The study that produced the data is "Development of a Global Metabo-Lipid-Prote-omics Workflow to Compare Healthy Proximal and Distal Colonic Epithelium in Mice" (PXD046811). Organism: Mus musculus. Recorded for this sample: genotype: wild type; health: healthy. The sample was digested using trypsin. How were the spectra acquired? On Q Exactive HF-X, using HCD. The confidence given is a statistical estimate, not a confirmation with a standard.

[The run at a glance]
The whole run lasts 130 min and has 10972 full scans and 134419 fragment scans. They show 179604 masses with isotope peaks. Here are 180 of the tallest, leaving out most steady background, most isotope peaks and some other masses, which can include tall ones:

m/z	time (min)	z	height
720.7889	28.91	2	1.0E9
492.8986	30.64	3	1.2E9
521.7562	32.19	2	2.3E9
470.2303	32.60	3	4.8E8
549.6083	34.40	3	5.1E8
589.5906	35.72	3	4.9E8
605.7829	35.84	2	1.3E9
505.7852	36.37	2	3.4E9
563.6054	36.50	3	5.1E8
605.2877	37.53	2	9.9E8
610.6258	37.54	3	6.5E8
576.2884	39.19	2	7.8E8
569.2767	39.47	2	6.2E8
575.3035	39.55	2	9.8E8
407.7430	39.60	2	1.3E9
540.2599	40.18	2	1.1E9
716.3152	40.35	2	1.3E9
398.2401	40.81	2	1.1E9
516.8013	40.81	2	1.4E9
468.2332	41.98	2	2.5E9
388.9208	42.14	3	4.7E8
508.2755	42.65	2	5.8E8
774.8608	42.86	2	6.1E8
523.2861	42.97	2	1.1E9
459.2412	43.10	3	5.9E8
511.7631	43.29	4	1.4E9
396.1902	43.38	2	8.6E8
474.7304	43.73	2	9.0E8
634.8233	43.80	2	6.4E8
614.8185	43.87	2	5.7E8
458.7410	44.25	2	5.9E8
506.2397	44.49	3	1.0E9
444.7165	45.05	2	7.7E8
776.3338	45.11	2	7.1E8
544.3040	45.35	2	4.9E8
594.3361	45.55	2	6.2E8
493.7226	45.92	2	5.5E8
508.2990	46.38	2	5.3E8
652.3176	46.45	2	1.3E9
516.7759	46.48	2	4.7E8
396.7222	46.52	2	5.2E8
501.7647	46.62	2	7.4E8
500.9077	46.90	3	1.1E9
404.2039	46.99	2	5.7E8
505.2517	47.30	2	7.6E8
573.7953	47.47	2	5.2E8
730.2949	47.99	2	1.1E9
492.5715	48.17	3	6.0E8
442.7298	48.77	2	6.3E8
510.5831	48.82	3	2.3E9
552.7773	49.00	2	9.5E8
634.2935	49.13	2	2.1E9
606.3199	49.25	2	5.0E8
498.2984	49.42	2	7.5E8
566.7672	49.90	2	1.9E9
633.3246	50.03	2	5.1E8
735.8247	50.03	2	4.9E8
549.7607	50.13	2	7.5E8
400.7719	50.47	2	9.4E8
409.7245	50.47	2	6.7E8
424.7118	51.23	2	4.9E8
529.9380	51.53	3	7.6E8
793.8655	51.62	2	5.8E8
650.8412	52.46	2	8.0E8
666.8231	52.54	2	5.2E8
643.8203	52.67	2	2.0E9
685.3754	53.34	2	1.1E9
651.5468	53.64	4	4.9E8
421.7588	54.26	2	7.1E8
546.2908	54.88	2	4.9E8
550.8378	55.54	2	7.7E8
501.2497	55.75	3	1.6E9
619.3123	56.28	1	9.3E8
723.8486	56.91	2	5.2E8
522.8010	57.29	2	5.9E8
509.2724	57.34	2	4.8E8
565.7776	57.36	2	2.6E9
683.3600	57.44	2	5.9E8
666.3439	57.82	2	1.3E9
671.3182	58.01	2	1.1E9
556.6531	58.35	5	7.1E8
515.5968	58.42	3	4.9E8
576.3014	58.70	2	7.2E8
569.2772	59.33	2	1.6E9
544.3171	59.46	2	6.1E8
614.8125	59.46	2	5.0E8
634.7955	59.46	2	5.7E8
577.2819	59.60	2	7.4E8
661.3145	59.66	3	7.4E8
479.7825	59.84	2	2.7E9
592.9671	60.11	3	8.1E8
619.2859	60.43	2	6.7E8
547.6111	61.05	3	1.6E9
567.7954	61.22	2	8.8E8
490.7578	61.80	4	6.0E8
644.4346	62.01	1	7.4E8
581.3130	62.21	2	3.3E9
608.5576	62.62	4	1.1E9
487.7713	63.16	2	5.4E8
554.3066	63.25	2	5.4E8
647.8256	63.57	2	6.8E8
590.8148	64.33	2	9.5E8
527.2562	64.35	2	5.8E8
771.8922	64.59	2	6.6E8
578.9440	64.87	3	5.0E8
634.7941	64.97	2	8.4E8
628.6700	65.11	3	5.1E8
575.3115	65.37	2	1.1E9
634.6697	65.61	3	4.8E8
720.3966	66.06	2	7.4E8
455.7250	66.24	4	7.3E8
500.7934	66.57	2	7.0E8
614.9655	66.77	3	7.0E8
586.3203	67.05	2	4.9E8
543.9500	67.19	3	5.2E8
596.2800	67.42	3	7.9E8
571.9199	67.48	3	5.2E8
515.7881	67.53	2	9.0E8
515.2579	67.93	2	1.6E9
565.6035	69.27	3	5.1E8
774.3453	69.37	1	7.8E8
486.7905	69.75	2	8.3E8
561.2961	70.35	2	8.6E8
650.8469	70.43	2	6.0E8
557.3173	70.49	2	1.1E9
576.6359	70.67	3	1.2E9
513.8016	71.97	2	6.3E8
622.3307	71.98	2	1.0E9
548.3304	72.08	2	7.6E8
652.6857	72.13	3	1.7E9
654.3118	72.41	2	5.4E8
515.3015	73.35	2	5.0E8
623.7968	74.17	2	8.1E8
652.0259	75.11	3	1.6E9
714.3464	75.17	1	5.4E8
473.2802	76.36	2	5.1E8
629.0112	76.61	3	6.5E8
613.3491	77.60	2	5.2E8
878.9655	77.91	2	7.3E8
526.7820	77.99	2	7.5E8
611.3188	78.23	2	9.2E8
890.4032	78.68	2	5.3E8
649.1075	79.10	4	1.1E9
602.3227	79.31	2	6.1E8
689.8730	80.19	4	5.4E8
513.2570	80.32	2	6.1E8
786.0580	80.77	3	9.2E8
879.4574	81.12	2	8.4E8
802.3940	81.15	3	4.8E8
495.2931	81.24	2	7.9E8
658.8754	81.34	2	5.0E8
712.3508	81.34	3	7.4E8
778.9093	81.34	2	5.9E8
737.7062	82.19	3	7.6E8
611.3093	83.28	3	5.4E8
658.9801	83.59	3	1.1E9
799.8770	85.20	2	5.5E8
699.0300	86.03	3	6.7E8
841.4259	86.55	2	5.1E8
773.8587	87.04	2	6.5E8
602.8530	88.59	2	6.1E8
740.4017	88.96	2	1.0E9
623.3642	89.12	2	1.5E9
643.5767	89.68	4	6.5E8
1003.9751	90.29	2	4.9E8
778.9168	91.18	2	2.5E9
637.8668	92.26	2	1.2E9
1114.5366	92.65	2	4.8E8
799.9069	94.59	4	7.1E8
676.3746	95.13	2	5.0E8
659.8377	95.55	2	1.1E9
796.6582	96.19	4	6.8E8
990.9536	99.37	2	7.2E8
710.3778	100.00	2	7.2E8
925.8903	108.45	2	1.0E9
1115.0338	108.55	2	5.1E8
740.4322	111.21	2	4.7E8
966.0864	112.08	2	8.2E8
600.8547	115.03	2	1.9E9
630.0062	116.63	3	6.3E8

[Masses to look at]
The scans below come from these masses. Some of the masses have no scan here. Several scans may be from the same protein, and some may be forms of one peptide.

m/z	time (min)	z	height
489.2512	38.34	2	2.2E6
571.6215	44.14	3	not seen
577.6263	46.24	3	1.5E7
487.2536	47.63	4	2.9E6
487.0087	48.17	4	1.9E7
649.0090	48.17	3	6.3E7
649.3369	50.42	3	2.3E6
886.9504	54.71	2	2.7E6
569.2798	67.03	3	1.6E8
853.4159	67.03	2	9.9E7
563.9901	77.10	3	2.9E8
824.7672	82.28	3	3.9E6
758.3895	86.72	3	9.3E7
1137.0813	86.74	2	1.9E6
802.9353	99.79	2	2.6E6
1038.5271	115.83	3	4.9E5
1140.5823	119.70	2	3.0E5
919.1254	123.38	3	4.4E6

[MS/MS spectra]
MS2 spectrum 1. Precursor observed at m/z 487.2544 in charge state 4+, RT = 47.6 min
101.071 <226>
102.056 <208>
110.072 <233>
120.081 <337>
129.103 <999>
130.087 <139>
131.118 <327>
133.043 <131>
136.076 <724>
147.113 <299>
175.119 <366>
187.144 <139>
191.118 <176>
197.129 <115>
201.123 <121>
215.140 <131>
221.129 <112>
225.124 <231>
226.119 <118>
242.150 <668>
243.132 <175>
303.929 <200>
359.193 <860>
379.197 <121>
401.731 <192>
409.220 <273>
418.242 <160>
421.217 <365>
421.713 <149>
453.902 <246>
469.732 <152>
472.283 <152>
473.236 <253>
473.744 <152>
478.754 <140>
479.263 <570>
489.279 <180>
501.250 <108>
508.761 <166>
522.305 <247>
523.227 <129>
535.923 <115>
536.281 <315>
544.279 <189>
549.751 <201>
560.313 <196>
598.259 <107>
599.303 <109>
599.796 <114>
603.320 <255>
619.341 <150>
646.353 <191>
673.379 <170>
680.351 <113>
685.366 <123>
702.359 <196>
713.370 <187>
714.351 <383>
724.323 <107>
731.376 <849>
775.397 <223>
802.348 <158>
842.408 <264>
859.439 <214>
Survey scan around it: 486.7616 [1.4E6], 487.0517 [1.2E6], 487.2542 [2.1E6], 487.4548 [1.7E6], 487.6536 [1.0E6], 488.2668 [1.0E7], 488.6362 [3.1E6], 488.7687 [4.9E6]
Fragment annotation:
- y(1) +R, 175.119
- y(6), 702.359
- y(8)²⁺ +N[+0.9840]K, 473.236
- y(9)²⁺ +A, 508.761
- y(10)²⁺ +A, 544.279
- b(8), 859.439
- y(11)-H2O²⁺, 599.303
- y(11)-NH3²⁺, 599.796
- b(7)-H2O, 713.370
- b(8)-H2O²⁺, 421.217
- b(8)-NH3²⁺, 421.713
- immonium Q, 101.071
Top candidate: SKVSDLTQAAN[+0.9840]KNNDALR
Estimated confidence: 40%
Other possibilities: something else, 60%
Protein: Desmin (Des, P31001), if the peptide is right

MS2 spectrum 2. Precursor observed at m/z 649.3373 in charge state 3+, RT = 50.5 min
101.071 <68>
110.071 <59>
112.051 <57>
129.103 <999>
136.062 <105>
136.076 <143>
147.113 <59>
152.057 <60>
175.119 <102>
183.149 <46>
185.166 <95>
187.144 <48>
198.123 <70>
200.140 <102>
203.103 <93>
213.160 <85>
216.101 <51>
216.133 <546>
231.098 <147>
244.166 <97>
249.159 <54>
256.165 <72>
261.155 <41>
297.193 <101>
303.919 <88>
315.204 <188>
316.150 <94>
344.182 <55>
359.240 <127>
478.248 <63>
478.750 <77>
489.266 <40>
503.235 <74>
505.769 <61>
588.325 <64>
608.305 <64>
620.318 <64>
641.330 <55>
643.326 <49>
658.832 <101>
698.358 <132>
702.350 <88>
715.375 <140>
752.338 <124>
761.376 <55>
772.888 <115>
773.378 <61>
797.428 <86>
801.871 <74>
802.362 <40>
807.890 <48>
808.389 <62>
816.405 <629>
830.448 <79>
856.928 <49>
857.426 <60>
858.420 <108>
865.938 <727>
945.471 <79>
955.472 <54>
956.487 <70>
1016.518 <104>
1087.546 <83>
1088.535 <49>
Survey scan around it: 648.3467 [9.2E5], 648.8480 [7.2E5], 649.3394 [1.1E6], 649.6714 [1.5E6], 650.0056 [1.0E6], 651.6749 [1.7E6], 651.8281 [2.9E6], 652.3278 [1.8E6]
Fragment annotation:
- y(1) +R, 175.119
- y(3) +AL, 359.240
- y(6) +NND, 702.350
- y(7) +K, 830.448
- y(8) +N[+0.9840], 945.471
- y(9) +A, 1016.518
- y(10) +A, 1087.546
- y(11)²⁺ +Q, 608.305
- y(12)²⁺ +T, 658.832
- y(13)²⁺ +L, 715.375
- y(14)²⁺ +D, 772.888
- y(15)²⁺ +S, 816.405
- y(16)²⁺ +V, 865.938
- b(2) +SK, 216.133
- b(3) +V, 315.204
- y(15)-NH3²⁺, 807.890
- y(16)-H2O²⁺, 856.928
- y(16)-NH3²⁺, 857.426
- b(2)-H2O, 198.123
- b(3)-H2O, 297.193
- parent-H2O³⁺, 643.326
- SDL internal, 316.150
- immonium Q, 101.071
- y(15)-NH3²⁺+i, 808.389
Top candidate: SKVSDLTQAAN[+0.9840]KNNDALR
Estimated confidence: 98%
Protein: Desmin (Des, P31001)

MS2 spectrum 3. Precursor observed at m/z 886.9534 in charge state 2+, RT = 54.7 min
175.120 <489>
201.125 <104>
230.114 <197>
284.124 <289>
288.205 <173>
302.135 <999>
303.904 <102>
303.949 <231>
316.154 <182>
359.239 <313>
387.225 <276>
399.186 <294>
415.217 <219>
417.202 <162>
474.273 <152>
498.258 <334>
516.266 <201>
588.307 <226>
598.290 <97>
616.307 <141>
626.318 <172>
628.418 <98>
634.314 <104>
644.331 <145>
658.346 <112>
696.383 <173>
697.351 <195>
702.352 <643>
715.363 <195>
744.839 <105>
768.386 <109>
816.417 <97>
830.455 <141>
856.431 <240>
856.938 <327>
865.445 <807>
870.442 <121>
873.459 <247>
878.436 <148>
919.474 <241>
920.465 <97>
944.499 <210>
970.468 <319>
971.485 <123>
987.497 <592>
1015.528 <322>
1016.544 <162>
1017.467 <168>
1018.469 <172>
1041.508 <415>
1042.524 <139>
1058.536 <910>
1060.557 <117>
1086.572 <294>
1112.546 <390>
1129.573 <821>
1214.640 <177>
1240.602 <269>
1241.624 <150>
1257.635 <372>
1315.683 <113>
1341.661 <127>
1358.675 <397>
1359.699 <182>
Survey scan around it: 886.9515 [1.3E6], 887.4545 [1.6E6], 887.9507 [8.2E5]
Against scan 2, the neutral mass is about 173.10 Da lighter. The peaks in common include that scan's y(1), y(3) and y(6).
Fragment annotation:
- y(1) +R, 175.120
- y(2) +L, 288.205
- y(3) +A, 359.239
- y(4) +D, 474.273
- y(5) +N, 588.307
- y(6) +N, 702.352
- y(7) +K[+43.0058], 873.459
- y(8) +N, 987.497
- y(9) +A, 1058.536
- y(10) +A, 1129.573
- y(11) +Q, 1257.635
- y(12) +T, 1358.675
- b(3) +VSD, 302.135
- b(4) +L, 415.217
- b(5) +T, 516.266
- b(6) +Q, 644.331
- b(7) +A, 715.363
- y(7)-NH3, 856.431
- y(8)-NH3, 970.468
- y(9)-NH3, 1041.508
- y(10)-NH3, 1112.546
- y(11)-NH3, 1240.602
- y(12)-NH3, 1341.661
- b(3)-H2O, 284.124
- b(5)-H2O, 498.258
- b(6)-H2O, 626.318
- b(7)-H2O, 697.351
- b(8)-H2O, 768.386
- a(4), 387.225
- parent-NH3²⁺, 878.436
- TQ internal, 230.114
- SDL internal, 316.154
- SDLT internal, 417.202
Top candidate: VSDLTQAANK[+43.0058]NNDALR
Estimated confidence: 90%
Protein: Desmin (Des, P31001)

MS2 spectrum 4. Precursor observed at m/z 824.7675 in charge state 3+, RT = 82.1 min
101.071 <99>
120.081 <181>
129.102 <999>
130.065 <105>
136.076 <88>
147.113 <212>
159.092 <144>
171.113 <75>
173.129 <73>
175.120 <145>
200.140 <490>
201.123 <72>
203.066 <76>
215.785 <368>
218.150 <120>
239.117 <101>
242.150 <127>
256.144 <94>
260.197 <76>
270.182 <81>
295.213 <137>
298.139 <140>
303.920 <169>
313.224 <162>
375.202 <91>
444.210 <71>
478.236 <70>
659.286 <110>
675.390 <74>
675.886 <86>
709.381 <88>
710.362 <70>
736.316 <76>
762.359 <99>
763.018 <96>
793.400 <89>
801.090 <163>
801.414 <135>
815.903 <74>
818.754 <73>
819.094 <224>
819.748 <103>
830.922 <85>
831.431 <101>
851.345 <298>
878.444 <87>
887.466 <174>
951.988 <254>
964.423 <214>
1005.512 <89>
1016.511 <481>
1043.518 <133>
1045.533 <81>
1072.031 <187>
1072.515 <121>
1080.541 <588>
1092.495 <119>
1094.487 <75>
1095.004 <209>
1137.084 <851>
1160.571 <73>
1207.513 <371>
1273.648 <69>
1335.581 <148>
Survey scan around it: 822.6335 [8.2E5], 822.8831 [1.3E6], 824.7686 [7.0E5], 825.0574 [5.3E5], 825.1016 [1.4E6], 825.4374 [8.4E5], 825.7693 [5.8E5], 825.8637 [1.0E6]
Fragment annotation:
- y(1) +R, 175.120
- y(9), 1005.512
- y(12)²⁺ +REE, 710.362
- y(14)²⁺ +QL, 830.922
- y(15)²⁺ +I, 887.466
- y(16)²⁺ +E, 951.988
- y(17)²⁺ +E, 1016.511
- y(18)²⁺ +Q, 1080.541
- y(19)²⁺ +L, 1137.084
- y(20)³⁺ +K, 801.090
- b(2) +AK, 200.140
- b(3) +L, 313.224
- y(18)-NH3²⁺, 1072.031
- b(3)-H2O, 295.213
- parent-NH3³⁺, 819.094
- immonium Q, 101.071
- immonium F, 120.081
- y(14)²⁺+i, 831.431
Top candidate: AKLQEEIQLREEAENNLAAFR
Estimated confidence: 90%
Protein: Desmin (Des, P31001)

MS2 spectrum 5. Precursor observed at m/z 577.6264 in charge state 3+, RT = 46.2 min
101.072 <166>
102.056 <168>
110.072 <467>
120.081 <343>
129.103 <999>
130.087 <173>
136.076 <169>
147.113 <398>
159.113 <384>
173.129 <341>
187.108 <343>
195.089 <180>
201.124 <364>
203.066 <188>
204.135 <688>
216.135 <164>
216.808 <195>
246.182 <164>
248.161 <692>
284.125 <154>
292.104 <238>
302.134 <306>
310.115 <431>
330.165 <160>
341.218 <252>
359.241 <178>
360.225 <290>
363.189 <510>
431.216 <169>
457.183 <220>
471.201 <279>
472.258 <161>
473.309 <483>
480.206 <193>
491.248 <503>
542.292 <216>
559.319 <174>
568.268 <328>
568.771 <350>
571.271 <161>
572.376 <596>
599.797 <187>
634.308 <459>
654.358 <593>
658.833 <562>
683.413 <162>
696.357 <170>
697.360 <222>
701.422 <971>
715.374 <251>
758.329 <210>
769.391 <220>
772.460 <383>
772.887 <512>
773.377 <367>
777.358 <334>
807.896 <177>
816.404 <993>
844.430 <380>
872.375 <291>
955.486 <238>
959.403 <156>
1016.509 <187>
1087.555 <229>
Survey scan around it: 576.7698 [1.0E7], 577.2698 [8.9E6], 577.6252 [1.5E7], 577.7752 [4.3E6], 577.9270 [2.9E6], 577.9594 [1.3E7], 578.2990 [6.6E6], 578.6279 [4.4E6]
Fragment annotation:
- y(3) +ALR, 359.241
- y(9), 1016.509
- y(10) +A, 1087.555
- y(12)²⁺ +TQ, 658.833
- y(14)²⁺ +DL, 772.887
- y(15)²⁺ +S, 816.404
- b(2) +VS, 187.108
- b(3) +D, 302.134
- y(11)-NH3²⁺, 599.797
- y(15)-NH3²⁺, 807.896
- b(3)-H2O, 284.125
- a(2), 159.113
- DLT internal, 330.165
- immonium Q, 101.072
Top candidate: VSDLTQAANKN[+0.9840]NDALR
Estimated confidence: 15%
Other possibilities: VSDLTQAANKNN[+0.9840]DALR, 10%; VSDLTQAAN[+0.9840]KNNDALR, 10%; something else, 65%
Localization is not certain.
Protein: Desmin (Des, P31001), if the peptide is right

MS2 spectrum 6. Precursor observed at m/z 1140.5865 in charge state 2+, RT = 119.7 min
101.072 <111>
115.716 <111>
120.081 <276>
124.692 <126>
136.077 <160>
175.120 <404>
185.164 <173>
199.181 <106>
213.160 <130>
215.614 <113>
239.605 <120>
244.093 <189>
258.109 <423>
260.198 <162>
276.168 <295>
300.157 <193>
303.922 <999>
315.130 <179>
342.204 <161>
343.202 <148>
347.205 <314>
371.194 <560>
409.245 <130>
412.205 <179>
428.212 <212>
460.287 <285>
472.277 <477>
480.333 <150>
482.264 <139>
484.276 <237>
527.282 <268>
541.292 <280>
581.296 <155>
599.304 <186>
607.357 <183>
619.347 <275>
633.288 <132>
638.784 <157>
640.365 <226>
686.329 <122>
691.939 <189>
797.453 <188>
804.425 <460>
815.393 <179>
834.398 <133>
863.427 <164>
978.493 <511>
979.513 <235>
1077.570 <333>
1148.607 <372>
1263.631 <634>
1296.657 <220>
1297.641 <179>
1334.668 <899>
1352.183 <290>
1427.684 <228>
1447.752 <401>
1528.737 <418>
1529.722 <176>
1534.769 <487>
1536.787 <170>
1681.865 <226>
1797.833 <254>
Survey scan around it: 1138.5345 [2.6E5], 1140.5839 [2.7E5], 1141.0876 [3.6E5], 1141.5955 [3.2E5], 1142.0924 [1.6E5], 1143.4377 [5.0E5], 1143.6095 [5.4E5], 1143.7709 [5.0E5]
Fragment annotation:
- y(1) +R, 175.120
- y(2) +T, 276.168
- y(3) +A, 347.205
- y(4) +L, 460.287
- y(5) +F, 607.357
- y(8) +NQE, 978.493
- y(9) +V, 1077.570
- y(10) +A, 1148.607
- y(11) +D, 1263.631
- y(12) +A, 1334.668
- y(13) +L, 1447.752
- y(14) +S, 1534.769
- y(15) +F, 1681.865
- b(3) +AGE, 258.109
- b(4) +L, 371.194
- b(5) +L, 484.276
- b(6) +D, 599.304
- b(6)-H2O, 581.296
- b(8)-H2O, 815.393
- a(2), 101.072
- GEL internal, 300.157
- LLD internal, 342.204
- immonium F, 120.081
Top candidate: AGELLDFSLADAVNQEFLATR
Estimated confidence: 99%
Protein: Desmin (Des, P31001)

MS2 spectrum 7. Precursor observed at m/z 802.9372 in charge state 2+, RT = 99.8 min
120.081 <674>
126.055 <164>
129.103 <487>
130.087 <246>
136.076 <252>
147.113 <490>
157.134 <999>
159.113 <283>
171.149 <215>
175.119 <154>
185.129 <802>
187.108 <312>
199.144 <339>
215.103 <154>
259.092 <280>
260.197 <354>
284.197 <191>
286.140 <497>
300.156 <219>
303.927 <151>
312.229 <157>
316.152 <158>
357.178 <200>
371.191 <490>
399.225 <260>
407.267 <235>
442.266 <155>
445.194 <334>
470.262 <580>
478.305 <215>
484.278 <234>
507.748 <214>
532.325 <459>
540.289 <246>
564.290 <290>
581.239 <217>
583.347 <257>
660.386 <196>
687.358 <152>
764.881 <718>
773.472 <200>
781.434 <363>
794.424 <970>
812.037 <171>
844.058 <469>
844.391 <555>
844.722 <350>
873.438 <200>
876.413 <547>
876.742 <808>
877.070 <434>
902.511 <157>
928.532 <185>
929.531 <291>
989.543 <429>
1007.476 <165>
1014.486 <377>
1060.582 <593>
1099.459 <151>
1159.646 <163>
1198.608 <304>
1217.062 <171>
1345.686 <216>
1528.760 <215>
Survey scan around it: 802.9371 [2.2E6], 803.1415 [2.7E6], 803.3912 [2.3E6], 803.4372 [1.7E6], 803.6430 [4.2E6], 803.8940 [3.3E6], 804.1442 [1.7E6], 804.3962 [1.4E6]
Fragment annotation: none
Top candidate: no confident match

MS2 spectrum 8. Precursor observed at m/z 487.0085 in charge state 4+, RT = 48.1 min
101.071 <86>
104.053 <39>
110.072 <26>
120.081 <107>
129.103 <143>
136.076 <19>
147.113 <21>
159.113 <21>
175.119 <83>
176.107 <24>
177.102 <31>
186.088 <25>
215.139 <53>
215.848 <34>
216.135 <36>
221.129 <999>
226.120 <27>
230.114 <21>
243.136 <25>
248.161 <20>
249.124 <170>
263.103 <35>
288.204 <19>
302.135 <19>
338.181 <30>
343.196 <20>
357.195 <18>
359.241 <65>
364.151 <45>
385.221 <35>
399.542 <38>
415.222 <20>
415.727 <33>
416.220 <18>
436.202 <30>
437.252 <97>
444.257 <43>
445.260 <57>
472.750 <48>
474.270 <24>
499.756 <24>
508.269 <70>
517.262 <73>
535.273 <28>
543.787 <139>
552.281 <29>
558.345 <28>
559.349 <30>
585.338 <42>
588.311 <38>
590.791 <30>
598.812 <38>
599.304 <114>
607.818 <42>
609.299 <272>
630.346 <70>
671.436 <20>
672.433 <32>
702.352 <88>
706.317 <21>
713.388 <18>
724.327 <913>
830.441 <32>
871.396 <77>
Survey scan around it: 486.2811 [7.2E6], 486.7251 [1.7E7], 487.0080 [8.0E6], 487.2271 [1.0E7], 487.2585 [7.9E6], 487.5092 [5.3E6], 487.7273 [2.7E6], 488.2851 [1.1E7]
Against scan 2, the neutral mass is about 0.99 Da lighter. Shared peaks include that scan's b(2), y(1), y(3), y(6) and y(7). Shifted by that mass, divided by the ion's charge: scan 2's y(11)²⁺ to 607.818.
Fragment annotation:
- y(1) +R, 175.119
- y(2) +L, 288.204
- y(3) +A, 359.241
- y(4) +D, 474.270
- y(5) +N, 588.311
- y(6) +N, 702.352
- y(7) +K, 830.441
- y(7)²⁺, 415.727
- y(8)²⁺ +N, 472.750
- y(9)²⁺ +A, 508.269
- y(10)²⁺ +A, 543.787
- y(11)²⁺ +Q, 607.818
- b(2) +SK, 216.135
- b(5) +VSD, 517.262
- b(6) +L, 630.346
- b(12)³⁺, 415.222
- y(9)-NH3²⁺, 499.756
- y(10)-NH3²⁺, 535.273
- y(11)-H2O²⁺, 598.812
- y(11)-NH3²⁺, 599.304
- b(7)-H2O, 713.388
- b(7)-H2O²⁺, 357.195
- VSD internal, 302.135
- LTQ internal, 343.196
- AANK internal, 385.221
- immonium Q, 101.071
Top candidate: SKVSDLTQAANKNNDALR
Estimated confidence: 99%
Protein: Desmin (Des, P31001)
Probable second peptide in the scan: TFDGDVYR [z=2] - b(2) 249.124, y(2) 338.181, b(3) 364.151, y(3) 437.252, y(4) 552.281, y(5) 609.299, y(6) 724.327, y(7) 871.396

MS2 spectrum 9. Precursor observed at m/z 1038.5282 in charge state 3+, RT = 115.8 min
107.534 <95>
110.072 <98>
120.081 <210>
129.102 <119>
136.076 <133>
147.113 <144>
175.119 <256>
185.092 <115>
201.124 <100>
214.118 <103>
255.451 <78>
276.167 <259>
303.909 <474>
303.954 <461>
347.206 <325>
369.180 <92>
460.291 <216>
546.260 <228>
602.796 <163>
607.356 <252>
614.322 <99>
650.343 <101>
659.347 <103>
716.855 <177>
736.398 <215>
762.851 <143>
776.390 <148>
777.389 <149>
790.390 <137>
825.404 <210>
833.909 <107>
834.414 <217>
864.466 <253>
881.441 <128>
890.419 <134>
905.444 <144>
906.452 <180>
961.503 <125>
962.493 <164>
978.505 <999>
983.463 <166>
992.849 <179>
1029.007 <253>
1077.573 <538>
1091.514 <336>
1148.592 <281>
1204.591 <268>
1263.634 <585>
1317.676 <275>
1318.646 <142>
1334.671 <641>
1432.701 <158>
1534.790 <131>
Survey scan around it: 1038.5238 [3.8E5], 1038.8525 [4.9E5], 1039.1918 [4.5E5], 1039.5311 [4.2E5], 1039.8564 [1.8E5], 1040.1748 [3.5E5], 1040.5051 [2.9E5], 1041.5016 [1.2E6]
Relative to scan 6, this peptide measures about 833.40 Da heavier. The peaks in common include scan 6's y(4), y(5), y(8), y(9), y(10), y(11), y(12) and y(14). Shifted by that mass: scan 6's b(3) to 1091.514 (b(11) here), b(4) to 1204.591 (b(12) here), b(5) to 1317.676 (b(13) here), b(6) to 1432.701 (b(14) here).
Fragment annotation:
- y(1) +R, 175.119
- y(2) +T, 276.167
- y(3) +A, 347.206
- y(4) +L, 460.291
- y(5) +F, 607.356
- y(6) +E, 736.398
- y(7) +Q, 864.466
- y(8) +N, 978.505
- y(9) +V, 1077.573
- y(10) +A, 1148.592
- y(11) +D, 1263.634
- y(12) +A, 1334.671
- y(14) +SL, 1534.790
- b(6), 614.322
- b(7) +Y, 777.389
- b(8) +G, 834.414
- b(9) +A, 905.444
- b(11) +GE, 1091.514
- b(11)²⁺, 546.260
- b(12) +L, 1204.591
- b(12)²⁺, 602.796
- b(13) +L, 1317.676
- b(13)²⁺, 659.347
- b(14) +D, 1432.701
- b(14)²⁺, 716.855
- b(15)²⁺ +F, 790.390
- b(16)²⁺ +S, 833.909
- b(19)²⁺ +LAD, 983.463
- y(16)-NH3²⁺, 890.419
- b(2)-H2O, 185.092
- b(13)-H2O²⁺, 650.343
- b(16)-NH3²⁺, 825.404
- b(17)-H2O²⁺, 881.441
- b(25)-H2O²⁺, 1318.646
- SL internal, 201.124
- VN internal, 214.118
- immonium F, 120.081
- immonium Y, 136.076
Top candidate: TTRAPSYGAGELLDFSLADAVNQEFLATR
Estimated confidence: 99%
Protein: Desmin (Des, P31001)

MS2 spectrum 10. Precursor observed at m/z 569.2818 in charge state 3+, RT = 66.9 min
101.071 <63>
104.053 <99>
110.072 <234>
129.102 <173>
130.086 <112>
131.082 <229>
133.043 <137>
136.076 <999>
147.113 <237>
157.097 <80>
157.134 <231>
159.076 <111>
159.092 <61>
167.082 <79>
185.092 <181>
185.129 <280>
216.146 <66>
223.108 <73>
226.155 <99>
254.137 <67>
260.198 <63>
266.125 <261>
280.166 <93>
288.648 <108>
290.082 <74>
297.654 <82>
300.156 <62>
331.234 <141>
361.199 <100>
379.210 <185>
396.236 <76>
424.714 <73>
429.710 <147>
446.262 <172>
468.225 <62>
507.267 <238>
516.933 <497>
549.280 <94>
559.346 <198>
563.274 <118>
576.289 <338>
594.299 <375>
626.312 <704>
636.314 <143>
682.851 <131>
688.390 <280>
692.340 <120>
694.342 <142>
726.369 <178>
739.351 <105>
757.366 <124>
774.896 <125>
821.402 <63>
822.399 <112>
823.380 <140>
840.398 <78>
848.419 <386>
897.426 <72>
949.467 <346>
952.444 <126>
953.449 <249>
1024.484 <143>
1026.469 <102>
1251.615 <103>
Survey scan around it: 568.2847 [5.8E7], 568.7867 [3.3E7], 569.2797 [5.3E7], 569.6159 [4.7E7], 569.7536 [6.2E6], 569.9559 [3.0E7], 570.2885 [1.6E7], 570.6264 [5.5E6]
Fragment annotation:
- y(1) +K, 147.113
- y(2) +L, 260.198
- y(3) +A, 331.234
- y(4) +D, 446.262
- y(5) +I, 559.346
- y(6) +E, 688.390
- y(7) +C[+57.0215], 848.419
- y(7)²⁺, 424.714
- y(8) +T, 949.467
- b(2) +HQ, 266.125
- b(3) +I, 379.210
- b(4) +Q, 507.267
- b(4)²⁺, 254.137
- b(5) +S, 594.299
- b(5)²⁺, 297.654
- b(6) +Y, 757.366
- b(7)²⁺ +T, 429.710
- y(1)-H2O, 129.102
- y(1)-NH3, 130.086
- b(3)-H2O, 361.199
- b(5)-H2O, 576.289
- b(5)-H2O²⁺, 288.648
- b(6)-H2O, 739.351
- b(7)-H2O, 840.398
- parent-H2O³⁺, 563.274
- AL-CO internal, 157.134
- AL internal, 185.129
- C[+57.0215]E internal, 290.082
- IDA internal, 300.156
- immonium Q, 101.071
- immonium H, 110.072
- immonium C(cam), 133.043
- immonium Y, 136.076
Top candidate: HQIQSYTC[+57.0215]EIDALK
Estimated confidence: 99%
Protein: Desmin (Des, P31001)
Probable second peptide in the scan: SAPSIPKENFSC[+57.0215]LTR [z=3] - b(2) 159.076, y(4) 549.280, y(5) 636.314, y(7) 897.426, y(8) 1026.469, y(10) 1251.615

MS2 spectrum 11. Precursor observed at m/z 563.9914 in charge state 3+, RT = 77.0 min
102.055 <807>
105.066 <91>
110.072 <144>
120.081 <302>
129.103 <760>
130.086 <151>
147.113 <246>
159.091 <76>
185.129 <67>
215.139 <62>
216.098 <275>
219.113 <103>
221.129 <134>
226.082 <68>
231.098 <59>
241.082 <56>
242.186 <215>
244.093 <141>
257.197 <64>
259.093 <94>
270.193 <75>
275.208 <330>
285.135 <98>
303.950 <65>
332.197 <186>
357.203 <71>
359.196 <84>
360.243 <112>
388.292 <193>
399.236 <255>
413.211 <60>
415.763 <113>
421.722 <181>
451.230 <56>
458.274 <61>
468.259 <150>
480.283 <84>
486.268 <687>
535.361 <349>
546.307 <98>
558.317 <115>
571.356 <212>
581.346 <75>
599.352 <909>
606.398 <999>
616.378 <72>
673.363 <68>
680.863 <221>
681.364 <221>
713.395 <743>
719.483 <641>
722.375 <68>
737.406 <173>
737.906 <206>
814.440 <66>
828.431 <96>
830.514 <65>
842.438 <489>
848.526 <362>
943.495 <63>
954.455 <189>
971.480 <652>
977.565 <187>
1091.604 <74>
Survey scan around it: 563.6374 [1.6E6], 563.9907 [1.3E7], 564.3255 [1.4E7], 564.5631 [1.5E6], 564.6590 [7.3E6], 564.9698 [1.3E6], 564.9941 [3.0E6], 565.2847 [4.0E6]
Fragment annotation:
- y(1) +K, 147.113
- y(2) +K, 275.208
- y(3) +L, 388.292
- y(4) +F, 535.361
- y(5) +A, 606.398
- y(6) +I, 719.483
- y(6)²⁺, 360.243
- y(7) +E, 848.526
- y(8) +E, 977.565
- y(9) +N, 1091.604
- y(9)²⁺, 546.307
- b(2) +RI, 270.193
- b(3) +E, 399.236
- b(4) +S, 486.268
- b(5) +L, 599.352
- b(6) +N, 713.395
- b(6)²⁺, 357.203
- b(7) +E, 842.438
- b(7)²⁺, 421.722
- b(8) +E, 971.480
- y(1)-H2O, 129.103
- y(1)-NH3, 130.086
- y(2)-H2O, 257.197
- y(7)-H2O, 830.514
- y(7)-H2O²⁺, 415.763
- y(8)-H2O²⁺, 480.283
- b(4)-H2O, 468.259
- b(5)-H2O, 581.346
- b(7)-NH3²⁺, 413.211
- b(8)-NH3, 954.455
- a(4), 458.274
- a(5), 571.356
- a(7), 814.440
- parent-NH3³⁺, 558.317
- IA internal, 185.129
- NE-CO internal, 216.098
- AF internal, 219.113
- NE-H2O internal, 226.082
- EE-CO internal, 231.098
- EE-H2O internal, 241.082
- LK internal, 242.186
- NE internal, 244.093
- EE internal, 259.093
- IAF internal, 332.197
- immonium E, 102.055
- immonium F, 120.081
Top candidate: RIESLNEEIAFLKK
Estimated confidence: 99%
Protein: Desmin (Des, P31001)

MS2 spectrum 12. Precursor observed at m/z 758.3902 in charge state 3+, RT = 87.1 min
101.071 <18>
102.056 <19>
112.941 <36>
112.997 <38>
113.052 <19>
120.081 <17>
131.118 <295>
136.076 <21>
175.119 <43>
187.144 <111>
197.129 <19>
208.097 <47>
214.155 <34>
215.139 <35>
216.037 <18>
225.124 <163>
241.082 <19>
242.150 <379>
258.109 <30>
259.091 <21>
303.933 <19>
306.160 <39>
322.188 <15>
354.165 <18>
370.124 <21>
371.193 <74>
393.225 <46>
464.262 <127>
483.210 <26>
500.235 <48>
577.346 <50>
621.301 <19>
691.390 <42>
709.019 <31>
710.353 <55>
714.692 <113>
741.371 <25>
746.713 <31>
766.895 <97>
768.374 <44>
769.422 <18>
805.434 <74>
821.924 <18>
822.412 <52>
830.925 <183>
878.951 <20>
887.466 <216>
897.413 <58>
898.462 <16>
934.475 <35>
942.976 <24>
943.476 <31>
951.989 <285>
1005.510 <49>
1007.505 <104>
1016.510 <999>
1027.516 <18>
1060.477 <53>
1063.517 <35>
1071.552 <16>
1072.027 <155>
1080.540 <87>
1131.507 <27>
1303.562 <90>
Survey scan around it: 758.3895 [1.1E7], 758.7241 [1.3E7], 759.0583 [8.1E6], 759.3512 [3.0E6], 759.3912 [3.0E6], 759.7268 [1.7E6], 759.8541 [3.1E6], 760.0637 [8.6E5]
Relative to scan 4, the neutral mass is about 199.13 Da lighter. Recurring here: that scan's y(1), y(9), y(12)²⁺, y(14)²⁺, y(15)²⁺, y(16)²⁺, y(17)²⁺ and y(18)²⁺.
Fragment annotation:
- y(1) +R, 175.119
- y(2) +F, 322.188
- y(3) +A, 393.225
- y(4) +A, 464.262
- y(5) +L, 577.346
- y(6) +N, 691.390
- y(7) +N, 805.434
- y(8) +E, 934.475
- y(9) +A, 1005.510
- y(12)²⁺ +REE, 710.353
- y(13)²⁺ +L, 766.895
- y(14)²⁺ +Q, 830.925
- y(15)²⁺ +I, 887.466
- y(16)²⁺ +E, 951.989
- y(17)²⁺ +E, 1016.510
- y(18)²⁺ +Q, 1080.540
- b(2) +LQ, 242.150
- b(3) +E, 371.193
- b(4) +E, 500.235
- y(14)-H2O²⁺, 821.924
- y(14)-NH3²⁺, 822.412
- y(15)-NH3²⁺, 878.951
- y(16)-H2O²⁺, 942.976
- y(16)-NH3²⁺, 943.476
- y(17)-H2O²⁺, 1007.505
- y(18)-NH3²⁺, 1072.027
- b(2)-NH3, 225.124
- b(3)-NH3, 354.165
- b(4)-NH3, 483.210
- a(2), 214.155
- EE-H2O internal, 241.082
- QE internal, 258.109
- EE internal, 259.091
- immonium Q, 101.071
- immonium E, 102.056
- immonium F, 120.081
Top candidate: LQEEIQLREEAENNLAAFR
Estimated confidence: 99%
Protein: Desmin (Des, P31001)
Probable second peptide in the scan: TLGDAYEFTVDMR [z=2] - b(2) 215.139, y(2) 306.160, y(5) 621.301, y(6) 768.374, y(7) 897.413, y(8) 1060.477, y(11) 1303.562

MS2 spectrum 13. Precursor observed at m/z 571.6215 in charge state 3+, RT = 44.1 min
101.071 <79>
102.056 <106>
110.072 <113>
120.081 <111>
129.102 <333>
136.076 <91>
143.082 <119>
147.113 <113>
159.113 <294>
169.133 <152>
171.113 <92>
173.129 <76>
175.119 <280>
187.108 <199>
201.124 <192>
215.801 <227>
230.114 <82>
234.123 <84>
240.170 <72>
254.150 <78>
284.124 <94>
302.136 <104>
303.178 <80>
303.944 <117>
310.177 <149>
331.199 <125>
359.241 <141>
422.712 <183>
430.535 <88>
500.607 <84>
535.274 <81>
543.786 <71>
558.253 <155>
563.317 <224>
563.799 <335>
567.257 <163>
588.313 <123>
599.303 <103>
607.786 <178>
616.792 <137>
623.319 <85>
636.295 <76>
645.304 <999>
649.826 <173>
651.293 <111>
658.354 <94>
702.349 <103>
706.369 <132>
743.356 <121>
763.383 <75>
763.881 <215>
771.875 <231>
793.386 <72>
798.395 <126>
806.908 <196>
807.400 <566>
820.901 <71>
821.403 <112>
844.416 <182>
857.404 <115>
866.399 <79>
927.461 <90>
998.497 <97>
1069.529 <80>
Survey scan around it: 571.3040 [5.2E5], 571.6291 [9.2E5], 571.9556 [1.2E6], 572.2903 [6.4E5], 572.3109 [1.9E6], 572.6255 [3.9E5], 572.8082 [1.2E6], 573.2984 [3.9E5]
Fragment annotation: none
Top candidate: no reliable match

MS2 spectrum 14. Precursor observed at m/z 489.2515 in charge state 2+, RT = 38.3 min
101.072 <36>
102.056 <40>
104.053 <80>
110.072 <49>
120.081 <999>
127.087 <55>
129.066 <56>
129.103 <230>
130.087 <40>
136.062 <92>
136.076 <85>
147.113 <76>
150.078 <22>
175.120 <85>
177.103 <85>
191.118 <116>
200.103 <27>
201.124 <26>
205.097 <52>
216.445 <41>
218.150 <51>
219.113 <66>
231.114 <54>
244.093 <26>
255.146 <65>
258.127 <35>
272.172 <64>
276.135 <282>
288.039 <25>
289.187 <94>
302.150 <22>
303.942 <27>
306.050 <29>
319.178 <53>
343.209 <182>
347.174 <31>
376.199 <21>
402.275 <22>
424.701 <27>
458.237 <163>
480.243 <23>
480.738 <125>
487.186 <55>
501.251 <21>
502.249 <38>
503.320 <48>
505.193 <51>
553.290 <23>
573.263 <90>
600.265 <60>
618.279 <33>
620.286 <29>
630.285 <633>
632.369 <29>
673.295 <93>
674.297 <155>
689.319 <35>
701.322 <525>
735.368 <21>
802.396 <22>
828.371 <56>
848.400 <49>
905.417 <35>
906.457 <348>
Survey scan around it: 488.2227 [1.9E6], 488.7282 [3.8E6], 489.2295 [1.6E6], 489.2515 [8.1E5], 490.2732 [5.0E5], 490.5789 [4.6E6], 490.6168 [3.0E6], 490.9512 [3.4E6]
Fragment annotation:
- y(1) +K, 147.113
- y(2) +A, 218.150
- y(3) +A, 289.187
- y(4) +I, 402.275
- y(5) +T, 503.320
- y(6) +E, 632.369
- y(8) +Q[-17.0265]Y, 906.457
- b(6), 689.319
- y(1)-H2O, 129.103
- y(1)-NH3, 130.087
- y(2)-NH3, 201.124
- parent-H2O²⁺, 480.243
- parent-NH3²⁺, 480.738
- immonium E, 102.056
- immonium Y, 136.076
Top candidate: AQ[-17.0265]YETIAAK
Estimated confidence: 60%
Other possibilities: something else, 40%
Protein: Desmin (Des, P31001), if the peptide is right

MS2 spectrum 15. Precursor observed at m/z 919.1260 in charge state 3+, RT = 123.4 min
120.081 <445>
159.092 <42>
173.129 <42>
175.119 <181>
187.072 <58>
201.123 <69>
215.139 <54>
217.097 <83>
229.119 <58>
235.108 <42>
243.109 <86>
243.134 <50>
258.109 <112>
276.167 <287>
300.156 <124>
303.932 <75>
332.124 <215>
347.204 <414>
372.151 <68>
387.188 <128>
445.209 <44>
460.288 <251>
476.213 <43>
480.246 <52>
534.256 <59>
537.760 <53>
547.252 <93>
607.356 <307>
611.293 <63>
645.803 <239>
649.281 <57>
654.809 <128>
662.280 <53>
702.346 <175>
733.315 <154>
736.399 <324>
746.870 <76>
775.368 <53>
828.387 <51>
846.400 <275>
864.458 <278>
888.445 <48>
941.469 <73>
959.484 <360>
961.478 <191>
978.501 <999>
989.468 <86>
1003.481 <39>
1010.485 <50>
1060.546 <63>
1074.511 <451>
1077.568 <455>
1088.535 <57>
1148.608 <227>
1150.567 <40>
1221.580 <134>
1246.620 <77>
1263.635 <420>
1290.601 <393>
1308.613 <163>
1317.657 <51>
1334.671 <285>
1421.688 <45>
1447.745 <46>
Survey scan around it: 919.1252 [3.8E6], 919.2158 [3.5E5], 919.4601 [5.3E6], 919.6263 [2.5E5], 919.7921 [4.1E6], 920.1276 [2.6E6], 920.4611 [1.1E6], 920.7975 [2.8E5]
Compared with scan 9, the neutral mass is about 358.21 Da lighter. Shared peaks include that scan's y(5), y(6), y(7), y(8), y(9), y(10), y(11) and y(12). Moved by the same mass: scan 9's b(8) to 476.213 (b(5) here), b(11) to 733.315 (b(8) here), b(12) to 846.400 (b(9) here), b(13) to 959.484 (b(10) here), b(14) to 1074.511 (b(11) here).
Fragment annotation:
- y(1) +R, 175.119
- y(2) +T, 276.167
- y(3) +A, 347.204
- y(4) +L, 460.288
- y(5) +F, 607.356
- y(6) +E, 736.399
- y(7) +Q, 864.458
- y(8) +N, 978.501
- y(9) +V, 1077.568
- y(10) +A, 1148.608
- y(11) +D, 1263.635
- y(12) +A, 1334.671
- y(13) +L, 1447.745
- b(5), 476.213
- b(6) +A, 547.252
- b(8) +GE, 733.315
- b(9) +L, 846.400
- b(10) +L, 959.484
- b(11) +D, 1074.511
- b(12) +F, 1221.580
- b(13) +S, 1308.613
- b(14) +L, 1421.688
- y(8)-NH3, 961.478
- y(9)-NH3, 1060.546
- b(9)-H2O, 828.387
- b(10)-H2O, 941.469
- b(13)-H2O, 1290.601
- SL-CO internal, 173.129
- GE internal, 187.072
- SL internal, 201.123
- EL-CO internal, 215.139
- FS-H2O internal, 217.097
- LD internal, 229.119
- FS internal, 235.108
- NQ internal, 243.109
- EL internal, 243.134
- QE internal, 258.109
- GEL internal, 300.156
- NQE internal, 372.151
- SLAD internal, 387.188
- immonium F, 120.081
Top candidate: APSYGAGELLDFSLADAVNQEFLATR
Estimated confidence: 95%
Protein: Desmin (Des, P31001)

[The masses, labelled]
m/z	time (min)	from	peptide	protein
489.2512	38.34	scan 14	AQ[-17.0265]YETIAAK (uncertain)	Des, if the peptide is right
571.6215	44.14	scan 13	not assigned	-
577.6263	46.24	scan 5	VSDLTQAANKN[+0.9840]NDALR (only a guess)	Des, if the peptide is right
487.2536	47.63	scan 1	SKVSDLTQAAN[+0.9840]KNNDALR (only a guess)	Des, if the peptide is right
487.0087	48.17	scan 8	SKVSDLTQAANKNNDALR	Des
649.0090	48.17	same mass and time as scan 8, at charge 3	SKVSDLTQAANKNNDALR	Des
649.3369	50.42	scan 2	SKVSDLTQAAN[+0.9840]KNNDALR	Des
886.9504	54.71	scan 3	VSDLTQAANK[+43.0058]NNDALR	Des
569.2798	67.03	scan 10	HQIQSYTC[+57.0215]EIDALK	Des
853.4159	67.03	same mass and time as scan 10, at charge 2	HQIQSYTC[+57.0215]EIDALK	Des
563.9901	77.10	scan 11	RIESLNEEIAFLKK	Des
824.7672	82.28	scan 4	AKLQEEIQLREEAENNLAAFR	Des
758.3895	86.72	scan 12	LQEEIQLREEAENNLAAFR	Des
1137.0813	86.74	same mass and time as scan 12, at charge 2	LQEEIQLREEAENNLAAFR	Des
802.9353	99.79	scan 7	not assigned	-
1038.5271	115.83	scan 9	TTRAPSYGAGELLDFSLADAVNQEFLATR	Des
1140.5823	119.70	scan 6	AGELLDFSLADAVNQEFLATR	Des
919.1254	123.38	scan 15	APSYGAGELLDFSLADAVNQEFLATR	Des

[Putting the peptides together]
- Scans 2, 3, 4, 6, 8, 9, 10, 11, 12 and 15: 9 peptides of Desmin (Des, P31001). These scans cover residues 76-104, 191-211, 227-240, 297-314 and 325-338 of its 469 residues. Scans 1, 5 and 14 may belong here too.